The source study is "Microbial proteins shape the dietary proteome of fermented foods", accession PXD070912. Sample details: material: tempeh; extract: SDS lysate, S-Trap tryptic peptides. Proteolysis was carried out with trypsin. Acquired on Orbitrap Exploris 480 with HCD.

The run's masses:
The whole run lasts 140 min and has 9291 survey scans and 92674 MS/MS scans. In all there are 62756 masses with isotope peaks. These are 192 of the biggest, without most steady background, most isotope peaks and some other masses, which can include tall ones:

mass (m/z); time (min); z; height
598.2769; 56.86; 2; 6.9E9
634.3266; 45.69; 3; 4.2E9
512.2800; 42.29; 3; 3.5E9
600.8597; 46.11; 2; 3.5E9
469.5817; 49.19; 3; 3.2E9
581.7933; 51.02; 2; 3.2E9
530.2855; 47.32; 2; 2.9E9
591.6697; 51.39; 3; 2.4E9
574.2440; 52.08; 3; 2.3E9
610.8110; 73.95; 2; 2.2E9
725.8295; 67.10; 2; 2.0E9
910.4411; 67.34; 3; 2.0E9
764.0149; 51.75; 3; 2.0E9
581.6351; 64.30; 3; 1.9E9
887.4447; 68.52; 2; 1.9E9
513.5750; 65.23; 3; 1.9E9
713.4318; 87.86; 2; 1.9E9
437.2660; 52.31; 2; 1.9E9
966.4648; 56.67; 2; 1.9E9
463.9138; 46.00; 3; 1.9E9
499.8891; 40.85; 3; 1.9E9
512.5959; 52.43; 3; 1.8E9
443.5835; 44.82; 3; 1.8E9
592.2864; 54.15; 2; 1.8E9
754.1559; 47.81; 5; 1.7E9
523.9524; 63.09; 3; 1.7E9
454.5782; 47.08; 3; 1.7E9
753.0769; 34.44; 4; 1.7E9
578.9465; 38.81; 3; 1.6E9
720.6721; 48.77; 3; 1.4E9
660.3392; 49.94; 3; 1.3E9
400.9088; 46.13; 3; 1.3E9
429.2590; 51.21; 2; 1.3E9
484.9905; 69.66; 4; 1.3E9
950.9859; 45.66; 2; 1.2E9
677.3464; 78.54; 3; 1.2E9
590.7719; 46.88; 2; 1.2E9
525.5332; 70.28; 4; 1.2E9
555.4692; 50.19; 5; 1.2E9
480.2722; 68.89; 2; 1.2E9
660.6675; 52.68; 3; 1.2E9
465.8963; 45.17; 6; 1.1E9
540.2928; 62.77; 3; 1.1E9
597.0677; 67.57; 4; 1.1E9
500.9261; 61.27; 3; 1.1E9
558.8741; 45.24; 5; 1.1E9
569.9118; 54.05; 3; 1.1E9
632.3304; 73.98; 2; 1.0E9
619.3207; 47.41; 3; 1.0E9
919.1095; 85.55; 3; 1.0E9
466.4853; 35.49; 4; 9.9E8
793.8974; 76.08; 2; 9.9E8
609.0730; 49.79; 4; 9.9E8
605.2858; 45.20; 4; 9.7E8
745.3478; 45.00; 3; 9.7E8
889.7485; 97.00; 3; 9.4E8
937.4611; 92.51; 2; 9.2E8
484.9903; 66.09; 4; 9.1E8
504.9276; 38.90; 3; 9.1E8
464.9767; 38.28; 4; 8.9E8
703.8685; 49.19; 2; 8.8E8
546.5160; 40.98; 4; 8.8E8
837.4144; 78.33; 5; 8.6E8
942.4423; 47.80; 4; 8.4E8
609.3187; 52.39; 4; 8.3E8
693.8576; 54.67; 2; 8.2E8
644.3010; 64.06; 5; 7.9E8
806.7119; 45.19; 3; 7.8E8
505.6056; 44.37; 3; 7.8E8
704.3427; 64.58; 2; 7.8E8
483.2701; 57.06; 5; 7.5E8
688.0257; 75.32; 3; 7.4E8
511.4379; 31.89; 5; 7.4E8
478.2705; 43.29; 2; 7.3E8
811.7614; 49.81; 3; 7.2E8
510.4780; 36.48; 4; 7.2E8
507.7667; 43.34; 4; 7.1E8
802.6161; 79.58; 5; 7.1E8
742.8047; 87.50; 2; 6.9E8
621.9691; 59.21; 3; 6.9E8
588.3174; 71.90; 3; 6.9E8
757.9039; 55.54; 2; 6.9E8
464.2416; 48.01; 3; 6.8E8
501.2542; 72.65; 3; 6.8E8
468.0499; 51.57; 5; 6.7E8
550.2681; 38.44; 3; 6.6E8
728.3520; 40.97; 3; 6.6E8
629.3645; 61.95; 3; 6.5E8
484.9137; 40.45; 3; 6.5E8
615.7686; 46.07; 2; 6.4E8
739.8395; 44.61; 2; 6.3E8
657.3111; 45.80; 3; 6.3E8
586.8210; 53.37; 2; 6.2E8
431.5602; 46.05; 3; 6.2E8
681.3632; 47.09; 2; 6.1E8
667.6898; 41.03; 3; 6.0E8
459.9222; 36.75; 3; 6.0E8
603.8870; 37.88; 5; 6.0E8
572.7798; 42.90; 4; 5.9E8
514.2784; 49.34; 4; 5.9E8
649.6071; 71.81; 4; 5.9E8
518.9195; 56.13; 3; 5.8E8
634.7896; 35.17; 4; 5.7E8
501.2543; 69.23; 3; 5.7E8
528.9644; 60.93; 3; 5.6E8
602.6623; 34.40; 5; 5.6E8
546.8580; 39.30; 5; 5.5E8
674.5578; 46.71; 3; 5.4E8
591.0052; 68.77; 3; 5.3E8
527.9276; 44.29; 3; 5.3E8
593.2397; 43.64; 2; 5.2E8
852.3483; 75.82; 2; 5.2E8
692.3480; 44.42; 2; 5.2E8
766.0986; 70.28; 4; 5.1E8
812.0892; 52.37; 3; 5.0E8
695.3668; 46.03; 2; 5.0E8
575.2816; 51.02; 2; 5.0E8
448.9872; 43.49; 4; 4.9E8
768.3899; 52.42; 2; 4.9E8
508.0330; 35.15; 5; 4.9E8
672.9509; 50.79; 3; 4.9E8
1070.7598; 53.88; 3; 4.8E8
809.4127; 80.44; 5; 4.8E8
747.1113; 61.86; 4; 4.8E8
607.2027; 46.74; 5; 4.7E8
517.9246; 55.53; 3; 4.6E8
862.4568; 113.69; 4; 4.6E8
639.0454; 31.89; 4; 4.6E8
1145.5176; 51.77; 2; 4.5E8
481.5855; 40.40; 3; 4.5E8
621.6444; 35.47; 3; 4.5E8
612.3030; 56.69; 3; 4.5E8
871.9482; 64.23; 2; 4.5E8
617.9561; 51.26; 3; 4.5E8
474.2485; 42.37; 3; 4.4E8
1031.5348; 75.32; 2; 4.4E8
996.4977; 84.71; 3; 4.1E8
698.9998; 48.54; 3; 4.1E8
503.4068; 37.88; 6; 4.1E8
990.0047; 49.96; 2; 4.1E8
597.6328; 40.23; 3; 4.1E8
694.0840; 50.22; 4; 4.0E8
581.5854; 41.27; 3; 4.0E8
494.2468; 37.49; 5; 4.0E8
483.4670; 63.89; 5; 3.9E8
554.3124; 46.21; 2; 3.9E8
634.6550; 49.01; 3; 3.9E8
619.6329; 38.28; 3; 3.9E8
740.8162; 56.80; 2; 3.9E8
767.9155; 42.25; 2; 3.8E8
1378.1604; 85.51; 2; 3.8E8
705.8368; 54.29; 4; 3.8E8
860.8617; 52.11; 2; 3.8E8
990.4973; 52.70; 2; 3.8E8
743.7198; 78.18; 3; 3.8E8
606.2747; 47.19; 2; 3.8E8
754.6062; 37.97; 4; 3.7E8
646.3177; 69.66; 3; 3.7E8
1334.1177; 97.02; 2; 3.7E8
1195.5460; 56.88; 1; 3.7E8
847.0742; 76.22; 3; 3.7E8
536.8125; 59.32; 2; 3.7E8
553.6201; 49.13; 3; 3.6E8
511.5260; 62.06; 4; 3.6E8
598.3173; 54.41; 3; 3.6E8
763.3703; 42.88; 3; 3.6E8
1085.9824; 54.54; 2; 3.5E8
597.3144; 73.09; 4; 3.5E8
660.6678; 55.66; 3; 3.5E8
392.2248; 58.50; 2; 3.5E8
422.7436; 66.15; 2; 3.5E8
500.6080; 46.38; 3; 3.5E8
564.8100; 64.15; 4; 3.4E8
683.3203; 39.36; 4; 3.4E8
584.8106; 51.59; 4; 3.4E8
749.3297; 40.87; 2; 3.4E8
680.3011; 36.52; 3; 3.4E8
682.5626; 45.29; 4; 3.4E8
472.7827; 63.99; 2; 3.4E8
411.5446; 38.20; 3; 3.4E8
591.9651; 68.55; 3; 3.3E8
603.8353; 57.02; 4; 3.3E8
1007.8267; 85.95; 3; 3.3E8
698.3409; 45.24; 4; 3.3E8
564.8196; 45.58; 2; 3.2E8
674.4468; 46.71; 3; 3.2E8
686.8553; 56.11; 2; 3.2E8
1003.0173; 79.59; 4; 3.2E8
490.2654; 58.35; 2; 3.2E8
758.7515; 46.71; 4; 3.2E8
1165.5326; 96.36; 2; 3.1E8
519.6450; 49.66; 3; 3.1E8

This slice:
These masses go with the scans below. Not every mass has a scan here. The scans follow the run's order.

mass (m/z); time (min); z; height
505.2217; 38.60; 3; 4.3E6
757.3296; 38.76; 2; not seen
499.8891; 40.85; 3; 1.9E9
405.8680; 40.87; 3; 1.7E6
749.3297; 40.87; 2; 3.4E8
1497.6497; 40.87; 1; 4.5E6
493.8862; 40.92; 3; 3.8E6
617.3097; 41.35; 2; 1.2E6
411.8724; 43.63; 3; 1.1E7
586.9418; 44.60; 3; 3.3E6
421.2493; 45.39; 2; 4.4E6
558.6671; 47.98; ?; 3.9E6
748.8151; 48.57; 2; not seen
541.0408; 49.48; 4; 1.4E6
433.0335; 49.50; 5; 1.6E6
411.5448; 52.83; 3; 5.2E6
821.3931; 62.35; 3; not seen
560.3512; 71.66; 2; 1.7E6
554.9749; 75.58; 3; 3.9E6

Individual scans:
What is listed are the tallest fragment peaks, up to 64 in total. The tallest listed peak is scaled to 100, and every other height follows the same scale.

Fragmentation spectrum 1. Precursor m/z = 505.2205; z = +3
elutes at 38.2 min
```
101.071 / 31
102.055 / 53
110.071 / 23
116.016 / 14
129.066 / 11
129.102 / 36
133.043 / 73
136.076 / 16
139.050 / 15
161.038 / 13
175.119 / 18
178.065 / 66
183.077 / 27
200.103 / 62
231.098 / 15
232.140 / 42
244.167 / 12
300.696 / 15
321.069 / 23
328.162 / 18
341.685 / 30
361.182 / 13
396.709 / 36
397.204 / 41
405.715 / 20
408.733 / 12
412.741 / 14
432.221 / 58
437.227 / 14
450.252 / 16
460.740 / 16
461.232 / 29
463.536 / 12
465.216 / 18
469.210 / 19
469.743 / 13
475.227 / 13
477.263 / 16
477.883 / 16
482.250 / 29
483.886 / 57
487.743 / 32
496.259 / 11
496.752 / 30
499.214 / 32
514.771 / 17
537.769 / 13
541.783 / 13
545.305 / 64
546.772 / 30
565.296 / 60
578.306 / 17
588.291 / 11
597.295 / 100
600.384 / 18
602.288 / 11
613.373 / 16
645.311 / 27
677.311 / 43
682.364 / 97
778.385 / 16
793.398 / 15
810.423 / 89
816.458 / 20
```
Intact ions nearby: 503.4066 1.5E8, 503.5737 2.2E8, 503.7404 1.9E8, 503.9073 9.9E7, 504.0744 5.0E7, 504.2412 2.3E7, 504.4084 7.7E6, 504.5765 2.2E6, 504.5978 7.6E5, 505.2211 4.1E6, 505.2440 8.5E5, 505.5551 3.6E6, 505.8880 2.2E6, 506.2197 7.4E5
Top hit: C(cam)C(cam)TEM(ox)SELRSPK [high, 99%]
Assignments: 102.06 (Imm-E), 129.10 (y1-H2O), 133.04 (a1), 244.17 (y2), 300.70 (y5++), 321.07 (b2), 408.73 (y7++), 450.25 (y8-CH4SO++), 482.25 (y8++), 483.89 (prec-CH4SO+++), 499.21 (prec-H2O+++), 514.77 (y9-CH4SO++), 537.77 (y9-H2O++), 546.77 (y9++), 565.30 (y10-CH4SO++), 588.29 (y10-H2O++), 597.30 (y10++), 600.38 (y5), 645.31 (y11-CH4SO++), 677.31 (y11++), 816.46 (y7)

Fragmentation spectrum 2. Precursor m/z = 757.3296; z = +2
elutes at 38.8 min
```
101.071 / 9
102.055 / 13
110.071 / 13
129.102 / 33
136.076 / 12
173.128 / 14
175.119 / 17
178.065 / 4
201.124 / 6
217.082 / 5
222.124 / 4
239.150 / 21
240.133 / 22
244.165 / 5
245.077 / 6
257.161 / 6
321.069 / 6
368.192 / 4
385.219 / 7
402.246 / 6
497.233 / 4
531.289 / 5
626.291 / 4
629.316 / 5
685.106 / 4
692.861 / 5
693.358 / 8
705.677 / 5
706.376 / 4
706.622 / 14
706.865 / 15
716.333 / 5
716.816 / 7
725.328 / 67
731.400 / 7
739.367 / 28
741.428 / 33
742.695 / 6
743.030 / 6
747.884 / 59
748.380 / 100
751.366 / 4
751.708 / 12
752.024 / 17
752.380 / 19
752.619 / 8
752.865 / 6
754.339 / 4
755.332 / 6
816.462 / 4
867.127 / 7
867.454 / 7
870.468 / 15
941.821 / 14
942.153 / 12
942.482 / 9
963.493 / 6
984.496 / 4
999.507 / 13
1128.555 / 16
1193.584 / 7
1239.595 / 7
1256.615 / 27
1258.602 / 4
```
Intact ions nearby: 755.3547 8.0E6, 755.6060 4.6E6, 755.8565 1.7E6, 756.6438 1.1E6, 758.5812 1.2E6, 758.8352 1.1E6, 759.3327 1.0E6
Same neutral mass as scan 1, in a different charge state. Shared peaks include that scan's b2, y2 and y7.
Top hit: C(cam)C(cam)TEM(ox)SELRSPK [fairly high, 90%]
Assignments: 102.06 (Imm-E), 129.10 (y1-H2O), 244.17 (y2), 321.07 (b2), 725.33 (prec-CH4SO++), 816.46 (y7), 963.49 (y8), 1193.58 (y10)
Looks chimeric with: QKQEEEPLEVQR [z=2] - 175.12 (y1), 257.16 (b2), 385.22 (b3), 402.25 (y3), 531.29 (y4), 741.43 (y6), 870.47 (y7), 999.51 (y8), 1128.56 (y9), 1256.62 (y10)

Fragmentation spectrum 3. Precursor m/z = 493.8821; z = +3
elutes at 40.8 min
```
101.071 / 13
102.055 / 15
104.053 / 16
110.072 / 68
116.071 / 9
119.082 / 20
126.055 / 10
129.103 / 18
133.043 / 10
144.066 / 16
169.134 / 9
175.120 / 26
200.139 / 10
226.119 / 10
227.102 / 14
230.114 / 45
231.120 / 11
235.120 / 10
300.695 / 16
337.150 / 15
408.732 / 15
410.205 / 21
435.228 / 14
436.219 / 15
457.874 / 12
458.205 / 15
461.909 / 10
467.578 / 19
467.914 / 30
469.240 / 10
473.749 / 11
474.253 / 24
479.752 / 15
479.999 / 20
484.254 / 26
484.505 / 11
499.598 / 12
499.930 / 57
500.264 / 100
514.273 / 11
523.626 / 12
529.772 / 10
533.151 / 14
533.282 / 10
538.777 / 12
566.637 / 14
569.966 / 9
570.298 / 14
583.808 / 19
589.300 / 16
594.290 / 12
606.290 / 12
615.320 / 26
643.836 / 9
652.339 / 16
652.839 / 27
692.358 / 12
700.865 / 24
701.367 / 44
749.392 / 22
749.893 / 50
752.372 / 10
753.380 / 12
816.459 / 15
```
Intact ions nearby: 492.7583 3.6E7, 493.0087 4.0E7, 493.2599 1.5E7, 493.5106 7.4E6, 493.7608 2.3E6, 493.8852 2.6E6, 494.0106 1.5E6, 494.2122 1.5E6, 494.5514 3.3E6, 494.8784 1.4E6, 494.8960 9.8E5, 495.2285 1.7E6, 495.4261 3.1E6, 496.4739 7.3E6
Top hit: C(cam)C(cam)T(-h2o)EMSELRSPK [very low, 20%]; alternatively C(cam)C(cam)TE(-h2o)MSELRSPK [very low, 5%]
Too few site-determining ions to place the modification firmly.
Assignments, taking the likeliest candidate: 102.06 (Imm-E), 104.05 (Imm-M), 129.10 (y1-H2O), 133.04 (a1), 300.70 (y5++), 408.73 (y7++), 474.25 (y8++), 529.77 (y9-H2O++), 533.15 (b4), 538.78 (y9++), 816.46 (y7)

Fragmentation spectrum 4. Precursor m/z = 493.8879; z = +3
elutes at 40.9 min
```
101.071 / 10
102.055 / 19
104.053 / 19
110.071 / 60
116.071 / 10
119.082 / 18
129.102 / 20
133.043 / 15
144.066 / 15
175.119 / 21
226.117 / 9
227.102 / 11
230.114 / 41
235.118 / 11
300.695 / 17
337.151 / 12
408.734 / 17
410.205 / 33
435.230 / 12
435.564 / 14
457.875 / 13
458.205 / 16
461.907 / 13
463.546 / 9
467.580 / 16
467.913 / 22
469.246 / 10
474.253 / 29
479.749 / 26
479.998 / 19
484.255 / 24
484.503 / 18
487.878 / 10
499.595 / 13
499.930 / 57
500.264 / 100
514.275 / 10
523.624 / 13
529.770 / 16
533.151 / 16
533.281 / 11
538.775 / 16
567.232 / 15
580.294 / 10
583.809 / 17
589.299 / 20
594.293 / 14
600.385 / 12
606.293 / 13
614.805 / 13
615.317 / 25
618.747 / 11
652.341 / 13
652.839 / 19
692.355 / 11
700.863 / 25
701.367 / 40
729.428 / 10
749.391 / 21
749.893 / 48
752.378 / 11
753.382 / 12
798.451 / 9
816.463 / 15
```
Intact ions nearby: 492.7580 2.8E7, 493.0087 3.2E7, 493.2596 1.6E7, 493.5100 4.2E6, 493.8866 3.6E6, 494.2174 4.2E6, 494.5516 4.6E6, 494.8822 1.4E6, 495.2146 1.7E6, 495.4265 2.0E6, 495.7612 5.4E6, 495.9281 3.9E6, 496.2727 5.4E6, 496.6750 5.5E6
Against scan 1, the neutral mass is about 34.00 Da lighter. The peaks in common include scan 1's y5, y5++, y7 and y7++. Moved by the same mass, divided by the ion's charge: that scan's y10++ to 580.29.
Top hit: C(cam)C(cam)T(-h2o)EMSELRSPK [medium, 70%]; alternatively C(cam)C(cam)TE(-h2o)MSELRSPK [very low, 20%]
Too few site-determining ions to place the modification firmly.
Assignments, taking the likeliest candidate: 102.06 (Imm-E), 104.05 (Imm-M), 129.10 (y1-H2O), 133.04 (a1), 300.70 (y5++), 408.73 (y7++), 474.25 (y8++), 487.88 (prec-H2O+++), 529.77 (y9-H2O++), 533.15 (b4), 538.78 (y9++), 580.29 (y10++), 600.39 (y5), 618.75 (b10++), 729.43 (y6), 798.45 (y7-H2O), 816.46 (y7)

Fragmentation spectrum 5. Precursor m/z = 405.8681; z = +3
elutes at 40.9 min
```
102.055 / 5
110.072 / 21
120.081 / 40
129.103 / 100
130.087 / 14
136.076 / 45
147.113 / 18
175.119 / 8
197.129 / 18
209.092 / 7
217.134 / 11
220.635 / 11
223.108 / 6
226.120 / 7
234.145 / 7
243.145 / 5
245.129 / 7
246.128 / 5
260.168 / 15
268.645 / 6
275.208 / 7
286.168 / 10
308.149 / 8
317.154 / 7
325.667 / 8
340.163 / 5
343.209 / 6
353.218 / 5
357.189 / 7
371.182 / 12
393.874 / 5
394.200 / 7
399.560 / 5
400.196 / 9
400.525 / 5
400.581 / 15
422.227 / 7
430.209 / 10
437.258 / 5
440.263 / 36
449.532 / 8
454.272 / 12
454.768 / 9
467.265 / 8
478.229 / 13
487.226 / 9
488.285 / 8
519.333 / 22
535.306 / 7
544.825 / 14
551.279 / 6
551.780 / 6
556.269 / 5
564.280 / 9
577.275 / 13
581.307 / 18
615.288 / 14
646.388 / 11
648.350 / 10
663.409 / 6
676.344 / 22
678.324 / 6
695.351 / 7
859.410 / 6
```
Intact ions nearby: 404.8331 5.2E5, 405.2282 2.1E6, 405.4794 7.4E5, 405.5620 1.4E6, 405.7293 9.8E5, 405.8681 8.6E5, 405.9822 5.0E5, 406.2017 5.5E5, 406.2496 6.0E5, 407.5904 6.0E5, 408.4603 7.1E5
Top hit: NKNPFHFN(-nh3)SK [medium, 75%]
Assignments: 110.07 (Imm-H), 120.08 (Imm-F), 129.10 (y1-H2O), 130.09 (y1-NH3), 147.11 (y1), 226.12 (b2-NH3), 234.15 (y2), 243.15 (b2), 308.15 (y5++), 340.16 (b3-NH3), 357.19 (b3), 400.20 (prec-NH3+++), 430.21 (y7++), 478.23 (y4), 487.23 (y8++), 551.28 (y9++), 551.78 (y9++ isotope), 615.29 (y5), 859.41 (y7)

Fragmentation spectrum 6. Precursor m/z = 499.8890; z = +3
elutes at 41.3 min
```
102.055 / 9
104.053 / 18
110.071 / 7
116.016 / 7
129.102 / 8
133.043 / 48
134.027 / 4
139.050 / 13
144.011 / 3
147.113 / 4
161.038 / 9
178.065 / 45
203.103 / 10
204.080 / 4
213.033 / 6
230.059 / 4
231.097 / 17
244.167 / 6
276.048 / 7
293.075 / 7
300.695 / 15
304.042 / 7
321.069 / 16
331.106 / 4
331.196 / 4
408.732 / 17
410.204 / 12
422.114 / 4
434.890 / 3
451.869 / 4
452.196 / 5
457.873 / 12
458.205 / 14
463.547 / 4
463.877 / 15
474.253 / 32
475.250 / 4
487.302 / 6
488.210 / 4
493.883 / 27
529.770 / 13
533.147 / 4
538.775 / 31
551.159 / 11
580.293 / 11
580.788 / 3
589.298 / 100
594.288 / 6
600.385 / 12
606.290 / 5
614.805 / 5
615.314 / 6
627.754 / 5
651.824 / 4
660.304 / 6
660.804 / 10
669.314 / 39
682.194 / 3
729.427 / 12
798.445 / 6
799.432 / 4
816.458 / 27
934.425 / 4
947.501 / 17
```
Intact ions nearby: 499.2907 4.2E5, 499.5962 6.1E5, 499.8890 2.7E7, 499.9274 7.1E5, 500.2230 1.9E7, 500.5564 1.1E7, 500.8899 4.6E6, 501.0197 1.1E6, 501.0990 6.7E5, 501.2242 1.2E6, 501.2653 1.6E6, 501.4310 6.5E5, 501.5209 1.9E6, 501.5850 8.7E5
Relative to scan 1, the neutral mass is about 15.99 Da lighter. The peaks in common include scan 1's b2, y2, y5, y5++, y7 and y7++. Shifted by that mass, divided by the ion's charge: scan 1's y8++ to 474.25, y9++ to 538.78, y10++ to 589.30, y11++ to 669.31.
Top hit: C(cam)C(cam)TEMSELRSPK [high, 99%]
Assignments: 102.06 (Imm-E), 104.05 (Imm-M), 129.10 (y1-H2O), 133.04 (a1), 147.11 (y1), 203.10 (int(TE-CO)), 231.10 (int(TE)), 244.17 (y2), 293.08 (a2), 300.70 (y5++), 321.07 (b2), 331.20 (y3), 408.73 (y7++), 422.11 (b3), 474.25 (y8++), 487.30 (y4), 493.88 (prec-H2O+++), 529.77 (y9-H2O++), 533.15 (b4-H2O), 538.78 (y9++), 551.16 (b4), 580.29 (y10-H2O++), 580.79 (y10-NH3++), 589.30 (y10++), 600.39 (y5), 627.75 (b10++), 660.30 (y11-H2O++), 660.80 (y11-NH3++), 669.31 (y11++), 682.19 (b5), 729.43 (y6), 798.45 (y7-H2O), 799.43 (y7-NH3), 816.46 (y7), 947.50 (y8)

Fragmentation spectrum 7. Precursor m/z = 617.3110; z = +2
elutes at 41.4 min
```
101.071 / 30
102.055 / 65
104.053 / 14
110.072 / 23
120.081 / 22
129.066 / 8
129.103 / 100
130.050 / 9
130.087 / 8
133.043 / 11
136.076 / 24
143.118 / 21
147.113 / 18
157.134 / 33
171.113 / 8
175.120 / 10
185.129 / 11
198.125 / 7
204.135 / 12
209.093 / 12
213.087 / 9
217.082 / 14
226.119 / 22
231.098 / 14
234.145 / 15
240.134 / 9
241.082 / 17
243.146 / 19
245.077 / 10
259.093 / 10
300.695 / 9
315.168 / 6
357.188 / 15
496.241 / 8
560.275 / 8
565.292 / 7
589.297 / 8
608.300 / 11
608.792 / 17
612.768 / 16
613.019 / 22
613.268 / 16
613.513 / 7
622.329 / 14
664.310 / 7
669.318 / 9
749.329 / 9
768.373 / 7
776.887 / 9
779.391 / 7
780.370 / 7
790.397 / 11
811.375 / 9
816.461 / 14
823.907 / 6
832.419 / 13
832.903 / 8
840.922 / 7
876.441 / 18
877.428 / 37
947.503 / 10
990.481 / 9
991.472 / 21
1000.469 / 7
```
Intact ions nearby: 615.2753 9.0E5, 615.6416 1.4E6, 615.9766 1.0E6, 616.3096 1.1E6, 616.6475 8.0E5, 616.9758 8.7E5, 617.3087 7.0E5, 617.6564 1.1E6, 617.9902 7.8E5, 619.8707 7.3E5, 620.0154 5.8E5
Top hit: NKNPFHFN(deam)SK [fairly high, 85%]
Assignments: 110.07 (Imm-H), 120.08 (Imm-F), 129.10 (y1-H2O), 130.09 (y1-NH3), 147.11 (y1), 226.12 (b2-NH3), 234.15 (y2), 243.15 (b2), 357.19 (b3), 496.24 (y4), 608.30 (prec-H2O++), 608.79 (prec-NH3++), 780.37 (y6), 877.43 (y7), 991.47 (y8), 1000.47 (b8)

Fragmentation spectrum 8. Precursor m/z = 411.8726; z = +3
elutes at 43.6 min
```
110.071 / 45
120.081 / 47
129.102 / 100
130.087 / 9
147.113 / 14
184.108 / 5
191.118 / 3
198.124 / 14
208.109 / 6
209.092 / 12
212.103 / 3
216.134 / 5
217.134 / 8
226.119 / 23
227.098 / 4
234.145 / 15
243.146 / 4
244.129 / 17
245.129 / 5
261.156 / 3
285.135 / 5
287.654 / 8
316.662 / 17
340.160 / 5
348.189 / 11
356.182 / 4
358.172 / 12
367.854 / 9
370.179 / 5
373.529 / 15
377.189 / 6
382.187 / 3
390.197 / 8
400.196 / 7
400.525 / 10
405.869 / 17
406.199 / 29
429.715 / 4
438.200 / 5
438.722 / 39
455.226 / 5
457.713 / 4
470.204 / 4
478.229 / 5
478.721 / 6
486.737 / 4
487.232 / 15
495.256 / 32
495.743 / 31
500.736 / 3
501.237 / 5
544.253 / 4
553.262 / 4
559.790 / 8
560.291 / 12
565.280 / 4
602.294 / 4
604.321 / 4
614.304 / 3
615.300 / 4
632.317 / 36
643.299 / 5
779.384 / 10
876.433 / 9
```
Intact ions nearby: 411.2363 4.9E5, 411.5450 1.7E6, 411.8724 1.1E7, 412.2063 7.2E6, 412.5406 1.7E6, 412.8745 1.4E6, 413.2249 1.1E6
Top hit: N(deam)KNPFHFNSK [high, 98%]
Assignments: 110.07 (Imm-H), 120.08 (Imm-F), 129.10 (y1-H2O), 130.09 (y1-NH3), 147.11 (y1), 184.11 (int(NP-CO)), 212.10 (int(NP)), 216.13 (a2), 217.13 (int(PF-CO)), 226.12 (b2-H2O), 234.15 (y2), 243.15 (int(KN)), 244.13 (b2), 245.13 (int(PF)), 285.14 (int(FH)), 316.66 (y5++), 340.16 (b3-H2O), 348.19 (y3), 358.17 (b3), 370.18 (b6++), 373.53 (y9+++), 382.19 (int(PFH)), 390.20 (y6++), 405.87 (prec-H2O+++), 406.20 (prec-NH3+++), 429.72 (y7-H2O++), 438.20 (b4-NH3), 438.72 (y7++), 455.23 (b4), 478.23 (y4-NH3), 486.74 (y8-H2O++), 487.23 (y8-NH3++), 495.26 (y4), 495.74 (y8++), 500.74 (b8++), 544.25 (b9++), 559.79 (y9++), 602.29 (b5), 614.30 (y5-H2O), 632.32 (y5), 643.30 (int(PFHFN)), 779.38 (y6), 876.43 (y7)

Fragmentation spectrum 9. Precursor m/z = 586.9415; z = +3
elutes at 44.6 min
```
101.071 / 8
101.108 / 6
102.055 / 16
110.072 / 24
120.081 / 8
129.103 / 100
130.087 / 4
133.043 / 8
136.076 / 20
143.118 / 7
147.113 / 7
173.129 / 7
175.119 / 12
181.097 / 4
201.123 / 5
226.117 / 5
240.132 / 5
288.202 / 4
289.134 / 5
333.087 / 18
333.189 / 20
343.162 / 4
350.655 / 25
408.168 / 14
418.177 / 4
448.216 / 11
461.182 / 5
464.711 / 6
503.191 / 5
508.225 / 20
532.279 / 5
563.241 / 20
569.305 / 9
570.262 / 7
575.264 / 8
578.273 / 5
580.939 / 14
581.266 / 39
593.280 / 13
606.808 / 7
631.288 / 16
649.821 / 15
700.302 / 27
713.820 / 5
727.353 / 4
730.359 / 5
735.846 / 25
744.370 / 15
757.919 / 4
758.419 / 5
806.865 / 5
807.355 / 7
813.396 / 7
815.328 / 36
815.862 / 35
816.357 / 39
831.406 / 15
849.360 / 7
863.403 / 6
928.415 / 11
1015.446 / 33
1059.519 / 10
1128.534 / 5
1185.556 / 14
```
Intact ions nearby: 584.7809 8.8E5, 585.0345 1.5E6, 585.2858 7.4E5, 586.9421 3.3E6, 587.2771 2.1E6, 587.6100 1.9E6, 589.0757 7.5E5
Top hit: KC(cam)GDIGISIDHDDGTR [high, 99%]
Assignments: 101.11 (a1), 110.07 (Imm-H), 133.04 (Imm-C(cam)), 173.13 (int(IS-CO)), 175.12 (y1), 201.12 (int(IS)), 289.13 (b2), 333.09 (int(C(cam)GD)), 333.19 (y3), 343.16 (int(GDIG)), 350.66 (y6++), 408.17 (y7++), 448.22 (y4), 461.18 (b4), 464.71 (y8++), 508.23 (y9++), 563.24 (y5), 580.94 (prec-H2O+++), 581.27 (prec-NH3+++), 593.28 (y11++), 631.29 (b6), 649.82 (y12++), 700.30 (y6), 713.82 (b13++), 727.35 (b7-NH3), 735.85 (y14++), 744.37 (b7), 807.36 (y15-NH3++), 813.40 (b8-H2O), 815.33 (y7), 815.86 (y15++), 831.41 (b8), 928.42 (y8), 1015.45 (y9), 1059.52 (b10), 1128.53 (y10), 1185.56 (y11)

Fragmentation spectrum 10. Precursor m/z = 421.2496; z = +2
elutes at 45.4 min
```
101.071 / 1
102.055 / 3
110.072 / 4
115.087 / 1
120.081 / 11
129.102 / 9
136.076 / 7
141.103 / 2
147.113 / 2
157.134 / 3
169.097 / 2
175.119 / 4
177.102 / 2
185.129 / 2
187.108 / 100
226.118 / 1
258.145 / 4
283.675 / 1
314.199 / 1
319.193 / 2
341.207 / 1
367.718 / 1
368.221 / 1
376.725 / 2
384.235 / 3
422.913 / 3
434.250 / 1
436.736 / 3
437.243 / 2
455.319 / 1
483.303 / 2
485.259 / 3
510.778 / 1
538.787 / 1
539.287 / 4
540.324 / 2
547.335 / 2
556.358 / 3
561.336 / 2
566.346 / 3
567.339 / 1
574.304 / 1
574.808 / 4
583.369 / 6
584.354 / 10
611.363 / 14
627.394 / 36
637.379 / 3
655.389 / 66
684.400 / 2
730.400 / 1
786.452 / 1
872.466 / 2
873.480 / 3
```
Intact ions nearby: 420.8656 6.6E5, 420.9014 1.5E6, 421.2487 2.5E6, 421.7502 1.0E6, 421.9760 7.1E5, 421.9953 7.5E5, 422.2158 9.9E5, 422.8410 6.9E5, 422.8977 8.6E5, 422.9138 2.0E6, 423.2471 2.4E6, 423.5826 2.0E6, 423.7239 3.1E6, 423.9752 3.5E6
Top hit: GGLRVTAPA [high, 99%]
Assignments: 169.10 (y2-H2O), 187.11 (y2), 258.15 (y3), 283.68 (b6-H2O++), 319.19 (b7-H2O++), 367.72 (b8-H2O++), 376.73 (b8++), 384.24 (b4), 483.30 (b5), 556.36 (a6), 566.35 (b6-H2O), 584.35 (b6), 627.39 (a7), 637.38 (b7-H2O), 655.39 (b7)

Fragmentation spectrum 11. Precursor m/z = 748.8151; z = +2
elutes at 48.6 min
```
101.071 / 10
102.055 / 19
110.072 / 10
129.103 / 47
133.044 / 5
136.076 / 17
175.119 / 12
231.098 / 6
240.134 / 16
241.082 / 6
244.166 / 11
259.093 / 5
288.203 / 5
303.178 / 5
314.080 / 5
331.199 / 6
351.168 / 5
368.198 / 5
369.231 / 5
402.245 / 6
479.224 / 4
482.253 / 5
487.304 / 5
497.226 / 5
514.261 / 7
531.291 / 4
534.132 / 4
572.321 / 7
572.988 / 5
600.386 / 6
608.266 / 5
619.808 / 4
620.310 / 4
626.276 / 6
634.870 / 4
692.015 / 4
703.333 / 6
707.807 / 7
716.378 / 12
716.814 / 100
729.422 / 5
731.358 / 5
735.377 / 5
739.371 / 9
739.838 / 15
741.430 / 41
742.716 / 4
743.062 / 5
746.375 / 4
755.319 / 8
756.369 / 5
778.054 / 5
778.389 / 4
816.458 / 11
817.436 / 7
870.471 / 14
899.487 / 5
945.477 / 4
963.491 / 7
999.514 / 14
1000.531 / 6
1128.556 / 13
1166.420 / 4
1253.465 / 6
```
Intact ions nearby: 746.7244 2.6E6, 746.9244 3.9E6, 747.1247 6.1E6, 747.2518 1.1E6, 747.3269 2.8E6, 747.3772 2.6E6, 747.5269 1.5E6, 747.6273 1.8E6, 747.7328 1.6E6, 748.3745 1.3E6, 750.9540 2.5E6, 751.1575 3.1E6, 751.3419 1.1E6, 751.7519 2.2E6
Top hit: C(pyrocam)C(cam)TEM(ox)SELRSPK [low, 40%]
Assignments: 102.06 (Imm-E), 129.10 (y1-H2O), 133.04 (Imm-C(cam)), 244.17 (y2), 331.20 (y3), 482.25 (y8++), 487.30 (y4), 534.13 (b4), 600.39 (y5), 716.81 (prec-CH4SO++), 729.42 (y6), 816.46 (y7), 945.48 (y8-H2O), 963.49 (y8), 1166.42 (b9), 1253.47 (b10)

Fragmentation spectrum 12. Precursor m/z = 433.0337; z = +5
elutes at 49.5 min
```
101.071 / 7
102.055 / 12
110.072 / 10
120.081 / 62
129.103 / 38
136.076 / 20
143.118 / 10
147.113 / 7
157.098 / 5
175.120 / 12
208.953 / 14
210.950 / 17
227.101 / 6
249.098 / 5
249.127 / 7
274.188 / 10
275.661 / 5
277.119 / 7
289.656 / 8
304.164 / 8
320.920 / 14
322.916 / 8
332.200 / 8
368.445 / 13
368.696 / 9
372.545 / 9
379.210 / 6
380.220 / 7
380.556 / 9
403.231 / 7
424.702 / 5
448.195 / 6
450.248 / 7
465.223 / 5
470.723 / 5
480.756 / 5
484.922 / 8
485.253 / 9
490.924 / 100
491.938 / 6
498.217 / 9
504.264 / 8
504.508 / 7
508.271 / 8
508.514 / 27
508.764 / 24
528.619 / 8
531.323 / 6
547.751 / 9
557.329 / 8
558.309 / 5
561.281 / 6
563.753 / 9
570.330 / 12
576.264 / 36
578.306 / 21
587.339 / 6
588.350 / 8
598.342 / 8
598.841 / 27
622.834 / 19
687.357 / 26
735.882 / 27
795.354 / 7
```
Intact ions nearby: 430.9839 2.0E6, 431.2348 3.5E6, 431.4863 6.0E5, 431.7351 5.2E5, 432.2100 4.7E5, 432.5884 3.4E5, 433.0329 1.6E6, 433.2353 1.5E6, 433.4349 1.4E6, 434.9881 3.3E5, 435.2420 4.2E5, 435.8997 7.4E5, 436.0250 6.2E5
Top hit: LQHAQLPEEARELDKEVR [high, 99%]
Assignments: 101.07 (Imm-Q), 102.06 (Imm-E), 110.07 (Imm-H), 175.12 (y1), 274.19 (y2), 289.66 (b5++), 372.55 (y9+++), 379.21 (b3), 380.22 (y6++), 403.23 (y3), 450.25 (b4), 465.22 (int(QHAQ)), 490.92 (y12+++), 528.62 (y13+++), 531.32 (y4), 558.31 (y9++), 561.28 (b5-NH3), 578.31 (b5), 622.83 (y10++), 687.36 (y11++), 735.88 (y12++)

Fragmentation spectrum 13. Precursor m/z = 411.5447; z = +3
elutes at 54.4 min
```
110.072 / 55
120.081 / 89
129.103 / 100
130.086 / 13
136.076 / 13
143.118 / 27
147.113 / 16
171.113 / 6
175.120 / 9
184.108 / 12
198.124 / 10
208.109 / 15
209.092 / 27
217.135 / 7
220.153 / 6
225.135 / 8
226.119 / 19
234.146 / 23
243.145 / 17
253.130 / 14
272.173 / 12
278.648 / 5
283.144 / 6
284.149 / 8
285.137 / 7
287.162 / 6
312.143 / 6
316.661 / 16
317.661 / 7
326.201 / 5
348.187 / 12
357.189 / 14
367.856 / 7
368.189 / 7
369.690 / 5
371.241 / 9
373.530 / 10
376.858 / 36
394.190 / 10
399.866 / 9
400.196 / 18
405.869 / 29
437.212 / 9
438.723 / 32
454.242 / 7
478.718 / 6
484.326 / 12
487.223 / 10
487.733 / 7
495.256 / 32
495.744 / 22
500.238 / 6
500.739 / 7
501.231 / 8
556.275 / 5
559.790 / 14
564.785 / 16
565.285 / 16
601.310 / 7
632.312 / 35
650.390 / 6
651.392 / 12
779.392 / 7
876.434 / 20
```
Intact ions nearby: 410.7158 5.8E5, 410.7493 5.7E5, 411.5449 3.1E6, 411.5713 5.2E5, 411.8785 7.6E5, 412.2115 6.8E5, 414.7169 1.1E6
Against scan 8, the neutral mass is about 0.98 Da lighter. Shared peaks include scan 8's y5, y5++, y6, y7, y7++, y8++, y9++ and y9+++. Shifted by that mass, divided by the ion's charge: that scan's b2 to 243.15, b3 to 357.19, b4 to 454.24, b5 to 601.31, b6++ to 369.69.
Top hit: NKNPFHFNSK [high, 99%]
Assignments: 110.07 (Imm-H), 120.08 (Imm-F), 129.10 (y1-H2O), 130.09 (y1-NH3), 147.11 (y1), 225.14 (b2-H2O), 226.12 (b2-NH3), 234.15 (y2), 243.15 (b2), 285.14 (int(FH)), 316.66 (y5++), 348.19 (y3), 357.19 (b3), 369.69 (b6++), 373.53 (y9+++), 405.87 (prec-NH3+++), 437.21 (b4-NH3), 438.72 (y7++), 454.24 (b4), 487.22 (y8-NH3++), 495.26 (y4), 495.74 (y8++), 500.24 (b8++), 500.74 (b8++ isotope), 559.79 (y9++), 601.31 (b5), 632.31 (y5), 779.39 (y6), 876.43 (y7)

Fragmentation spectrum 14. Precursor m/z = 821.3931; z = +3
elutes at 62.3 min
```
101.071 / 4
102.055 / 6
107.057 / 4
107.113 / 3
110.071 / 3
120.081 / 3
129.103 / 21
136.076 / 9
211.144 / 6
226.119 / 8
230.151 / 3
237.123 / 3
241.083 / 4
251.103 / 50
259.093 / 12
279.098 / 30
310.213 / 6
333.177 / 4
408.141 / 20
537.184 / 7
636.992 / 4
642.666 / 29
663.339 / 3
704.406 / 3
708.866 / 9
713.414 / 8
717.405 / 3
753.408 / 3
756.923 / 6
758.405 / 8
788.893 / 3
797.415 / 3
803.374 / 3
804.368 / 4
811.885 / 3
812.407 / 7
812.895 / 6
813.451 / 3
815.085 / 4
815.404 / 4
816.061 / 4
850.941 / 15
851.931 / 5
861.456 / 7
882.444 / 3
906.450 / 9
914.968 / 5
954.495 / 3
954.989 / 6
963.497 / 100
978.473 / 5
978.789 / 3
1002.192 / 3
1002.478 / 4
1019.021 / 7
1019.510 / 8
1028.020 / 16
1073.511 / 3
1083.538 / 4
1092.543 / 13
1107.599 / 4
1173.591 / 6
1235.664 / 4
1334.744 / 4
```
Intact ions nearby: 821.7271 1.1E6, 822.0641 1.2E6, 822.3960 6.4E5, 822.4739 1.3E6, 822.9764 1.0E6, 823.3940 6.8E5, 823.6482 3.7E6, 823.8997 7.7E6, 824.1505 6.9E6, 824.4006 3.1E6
Top hit: DYEEPQGQVSRPGLGWTGATKGE [high, 99%]
Assignments: 101.07 (Imm-Q), 102.06 (Imm-E), 136.08 (Imm-Y), 226.12 (int(PQ)), 230.15 (int(TK)), 241.08 (int(EE-H2O)), 251.10 (a2), 259.09 (int(EE)), 279.10 (b2), 333.18 (y3), 408.14 (b3), 537.18 (b4), 663.34 (y7), 708.87 (y14++), 758.41 (y15++), 850.94 (y17++), 906.45 (y18-NH3++), 914.97 (y18++), 954.50 (y19-H2O++), 954.99 (y19-NH3++), 963.50 (y19++), 1019.02 (y20-H2O++), 1019.51 (y10), 1028.02 (y20++), 1083.54 (y21-H2O++), 1092.54 (y21++), 1173.59 (y12)

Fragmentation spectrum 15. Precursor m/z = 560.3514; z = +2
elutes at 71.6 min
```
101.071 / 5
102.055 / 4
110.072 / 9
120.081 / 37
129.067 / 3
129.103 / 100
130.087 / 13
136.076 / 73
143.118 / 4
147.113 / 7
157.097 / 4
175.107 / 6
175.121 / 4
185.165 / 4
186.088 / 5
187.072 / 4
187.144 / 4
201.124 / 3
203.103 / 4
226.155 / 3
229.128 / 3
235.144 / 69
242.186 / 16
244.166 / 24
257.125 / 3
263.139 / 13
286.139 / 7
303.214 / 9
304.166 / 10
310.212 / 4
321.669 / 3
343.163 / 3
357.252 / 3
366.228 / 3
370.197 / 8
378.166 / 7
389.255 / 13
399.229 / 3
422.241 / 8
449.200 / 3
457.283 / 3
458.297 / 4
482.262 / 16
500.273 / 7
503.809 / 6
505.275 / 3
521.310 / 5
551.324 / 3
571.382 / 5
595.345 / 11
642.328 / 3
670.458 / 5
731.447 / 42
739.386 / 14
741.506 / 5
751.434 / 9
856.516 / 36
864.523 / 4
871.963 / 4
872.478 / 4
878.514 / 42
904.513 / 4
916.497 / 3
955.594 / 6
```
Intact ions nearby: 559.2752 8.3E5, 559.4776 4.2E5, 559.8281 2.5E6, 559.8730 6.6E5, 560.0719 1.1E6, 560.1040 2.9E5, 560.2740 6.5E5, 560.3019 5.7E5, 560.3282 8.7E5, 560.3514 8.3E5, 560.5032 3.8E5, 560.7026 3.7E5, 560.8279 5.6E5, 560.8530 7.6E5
Top hit: IKFPLVFQK [medium, 80%]
Assignments: 101.07 (Imm-Q), 120.08 (Imm-F), 129.10 (y1-H2O), 130.09 (y1-NH3), 147.11 (y1), 235.14 (b4-NH3++), 242.19 (b2), 310.21 (int(PLV)), 366.23 (y6++), 389.26 (b3), 422.24 (y3), 457.28 (int(FPLV)), 503.81 (y8++), 521.31 (y4), 731.45 (y6), 878.51 (y7)

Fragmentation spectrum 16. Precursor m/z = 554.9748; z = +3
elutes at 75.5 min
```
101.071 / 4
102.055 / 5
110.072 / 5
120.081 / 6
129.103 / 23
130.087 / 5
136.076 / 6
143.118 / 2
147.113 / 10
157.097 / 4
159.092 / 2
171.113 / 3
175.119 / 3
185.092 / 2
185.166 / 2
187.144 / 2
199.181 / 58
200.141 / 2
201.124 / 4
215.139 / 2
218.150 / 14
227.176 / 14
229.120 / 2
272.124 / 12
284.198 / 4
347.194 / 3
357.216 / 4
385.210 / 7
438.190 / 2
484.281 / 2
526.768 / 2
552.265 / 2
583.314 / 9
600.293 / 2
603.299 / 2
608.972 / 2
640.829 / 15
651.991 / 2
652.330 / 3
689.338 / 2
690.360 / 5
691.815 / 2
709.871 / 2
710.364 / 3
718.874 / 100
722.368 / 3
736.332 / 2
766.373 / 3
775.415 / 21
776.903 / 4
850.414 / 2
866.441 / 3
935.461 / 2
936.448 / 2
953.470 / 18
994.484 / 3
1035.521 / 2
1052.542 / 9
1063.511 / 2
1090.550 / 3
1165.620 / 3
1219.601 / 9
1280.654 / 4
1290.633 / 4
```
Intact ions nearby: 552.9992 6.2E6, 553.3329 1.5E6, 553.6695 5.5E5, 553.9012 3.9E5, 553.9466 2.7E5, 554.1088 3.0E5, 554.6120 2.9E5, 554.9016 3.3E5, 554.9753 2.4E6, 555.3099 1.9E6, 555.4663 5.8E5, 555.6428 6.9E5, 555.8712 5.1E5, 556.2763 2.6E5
Top hit: IIGVDLVSSRFEEAK [high, 99%]
Assignments: 102.06 (Imm-E), 120.08 (Imm-F), 129.10 (y1-H2O), 130.09 (y1-NH3), 143.12 (int(IG-CO)), 147.11 (y1), 157.10 (int(GV)), 171.11 (int(IG)), 199.18 (a2), 200.14 (y2-H2O), 201.12 (y2-NH3), 218.15 (y2), 227.18 (b2), 229.12 (int(DL)), 272.12 (int(GVD)), 284.20 (b3), 347.19 (y3), 385.21 (int(IGVD)), 526.77 (y9++), 583.31 (y10++), 640.83 (y11++), 690.36 (y12++), 709.87 (y13-H2O++), 710.36 (y13-NH3++), 718.87 (y13++), 775.42 (y14++), 866.44 (y7), 935.46 (y8-H2O), 936.45 (y8-NH3), 953.47 (y8), 1035.52 (y9-NH3), 1052.54 (y9), 1165.62 (y10), 1280.65 (y11)

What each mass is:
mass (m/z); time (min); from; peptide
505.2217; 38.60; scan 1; C(cam)C(cam)TEM(ox)SELRSPK
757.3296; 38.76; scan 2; C(cam)C(cam)TEM(ox)SELRSPK
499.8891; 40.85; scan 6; C(cam)C(cam)TEMSELRSPK
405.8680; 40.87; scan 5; NKNPFHFN(-nh3)SK (uncertain)
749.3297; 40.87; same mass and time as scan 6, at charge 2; C(cam)C(cam)TEMSELRSPK
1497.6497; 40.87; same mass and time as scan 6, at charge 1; C(cam)C(cam)TEMSELRSPK
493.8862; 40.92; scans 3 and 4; C(cam)C(cam)T(-h2o)EMSELRSPK (site uncertain)
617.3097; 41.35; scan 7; NKNPFHFN(deam)SK
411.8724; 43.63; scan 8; N(deam)KNPFHFNSK
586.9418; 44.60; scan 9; KC(cam)GDIGISIDHDDGTR
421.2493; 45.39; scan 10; GGLRVTAPA
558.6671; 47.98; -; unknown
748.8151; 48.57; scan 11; C(pyrocam)C(cam)TEM(ox)SELRSPK (only a guess)
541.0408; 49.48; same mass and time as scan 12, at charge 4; LQHAQLPEEARELDKEVR
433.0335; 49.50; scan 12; LQHAQLPEEARELDKEVR
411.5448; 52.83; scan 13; NKNPFHFNSK
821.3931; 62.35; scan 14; DYEEPQGQVSRPGLGWTGATKGE
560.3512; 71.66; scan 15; IKFPLVFQK (uncertain)
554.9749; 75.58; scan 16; IIGVDLVSSRFEEAK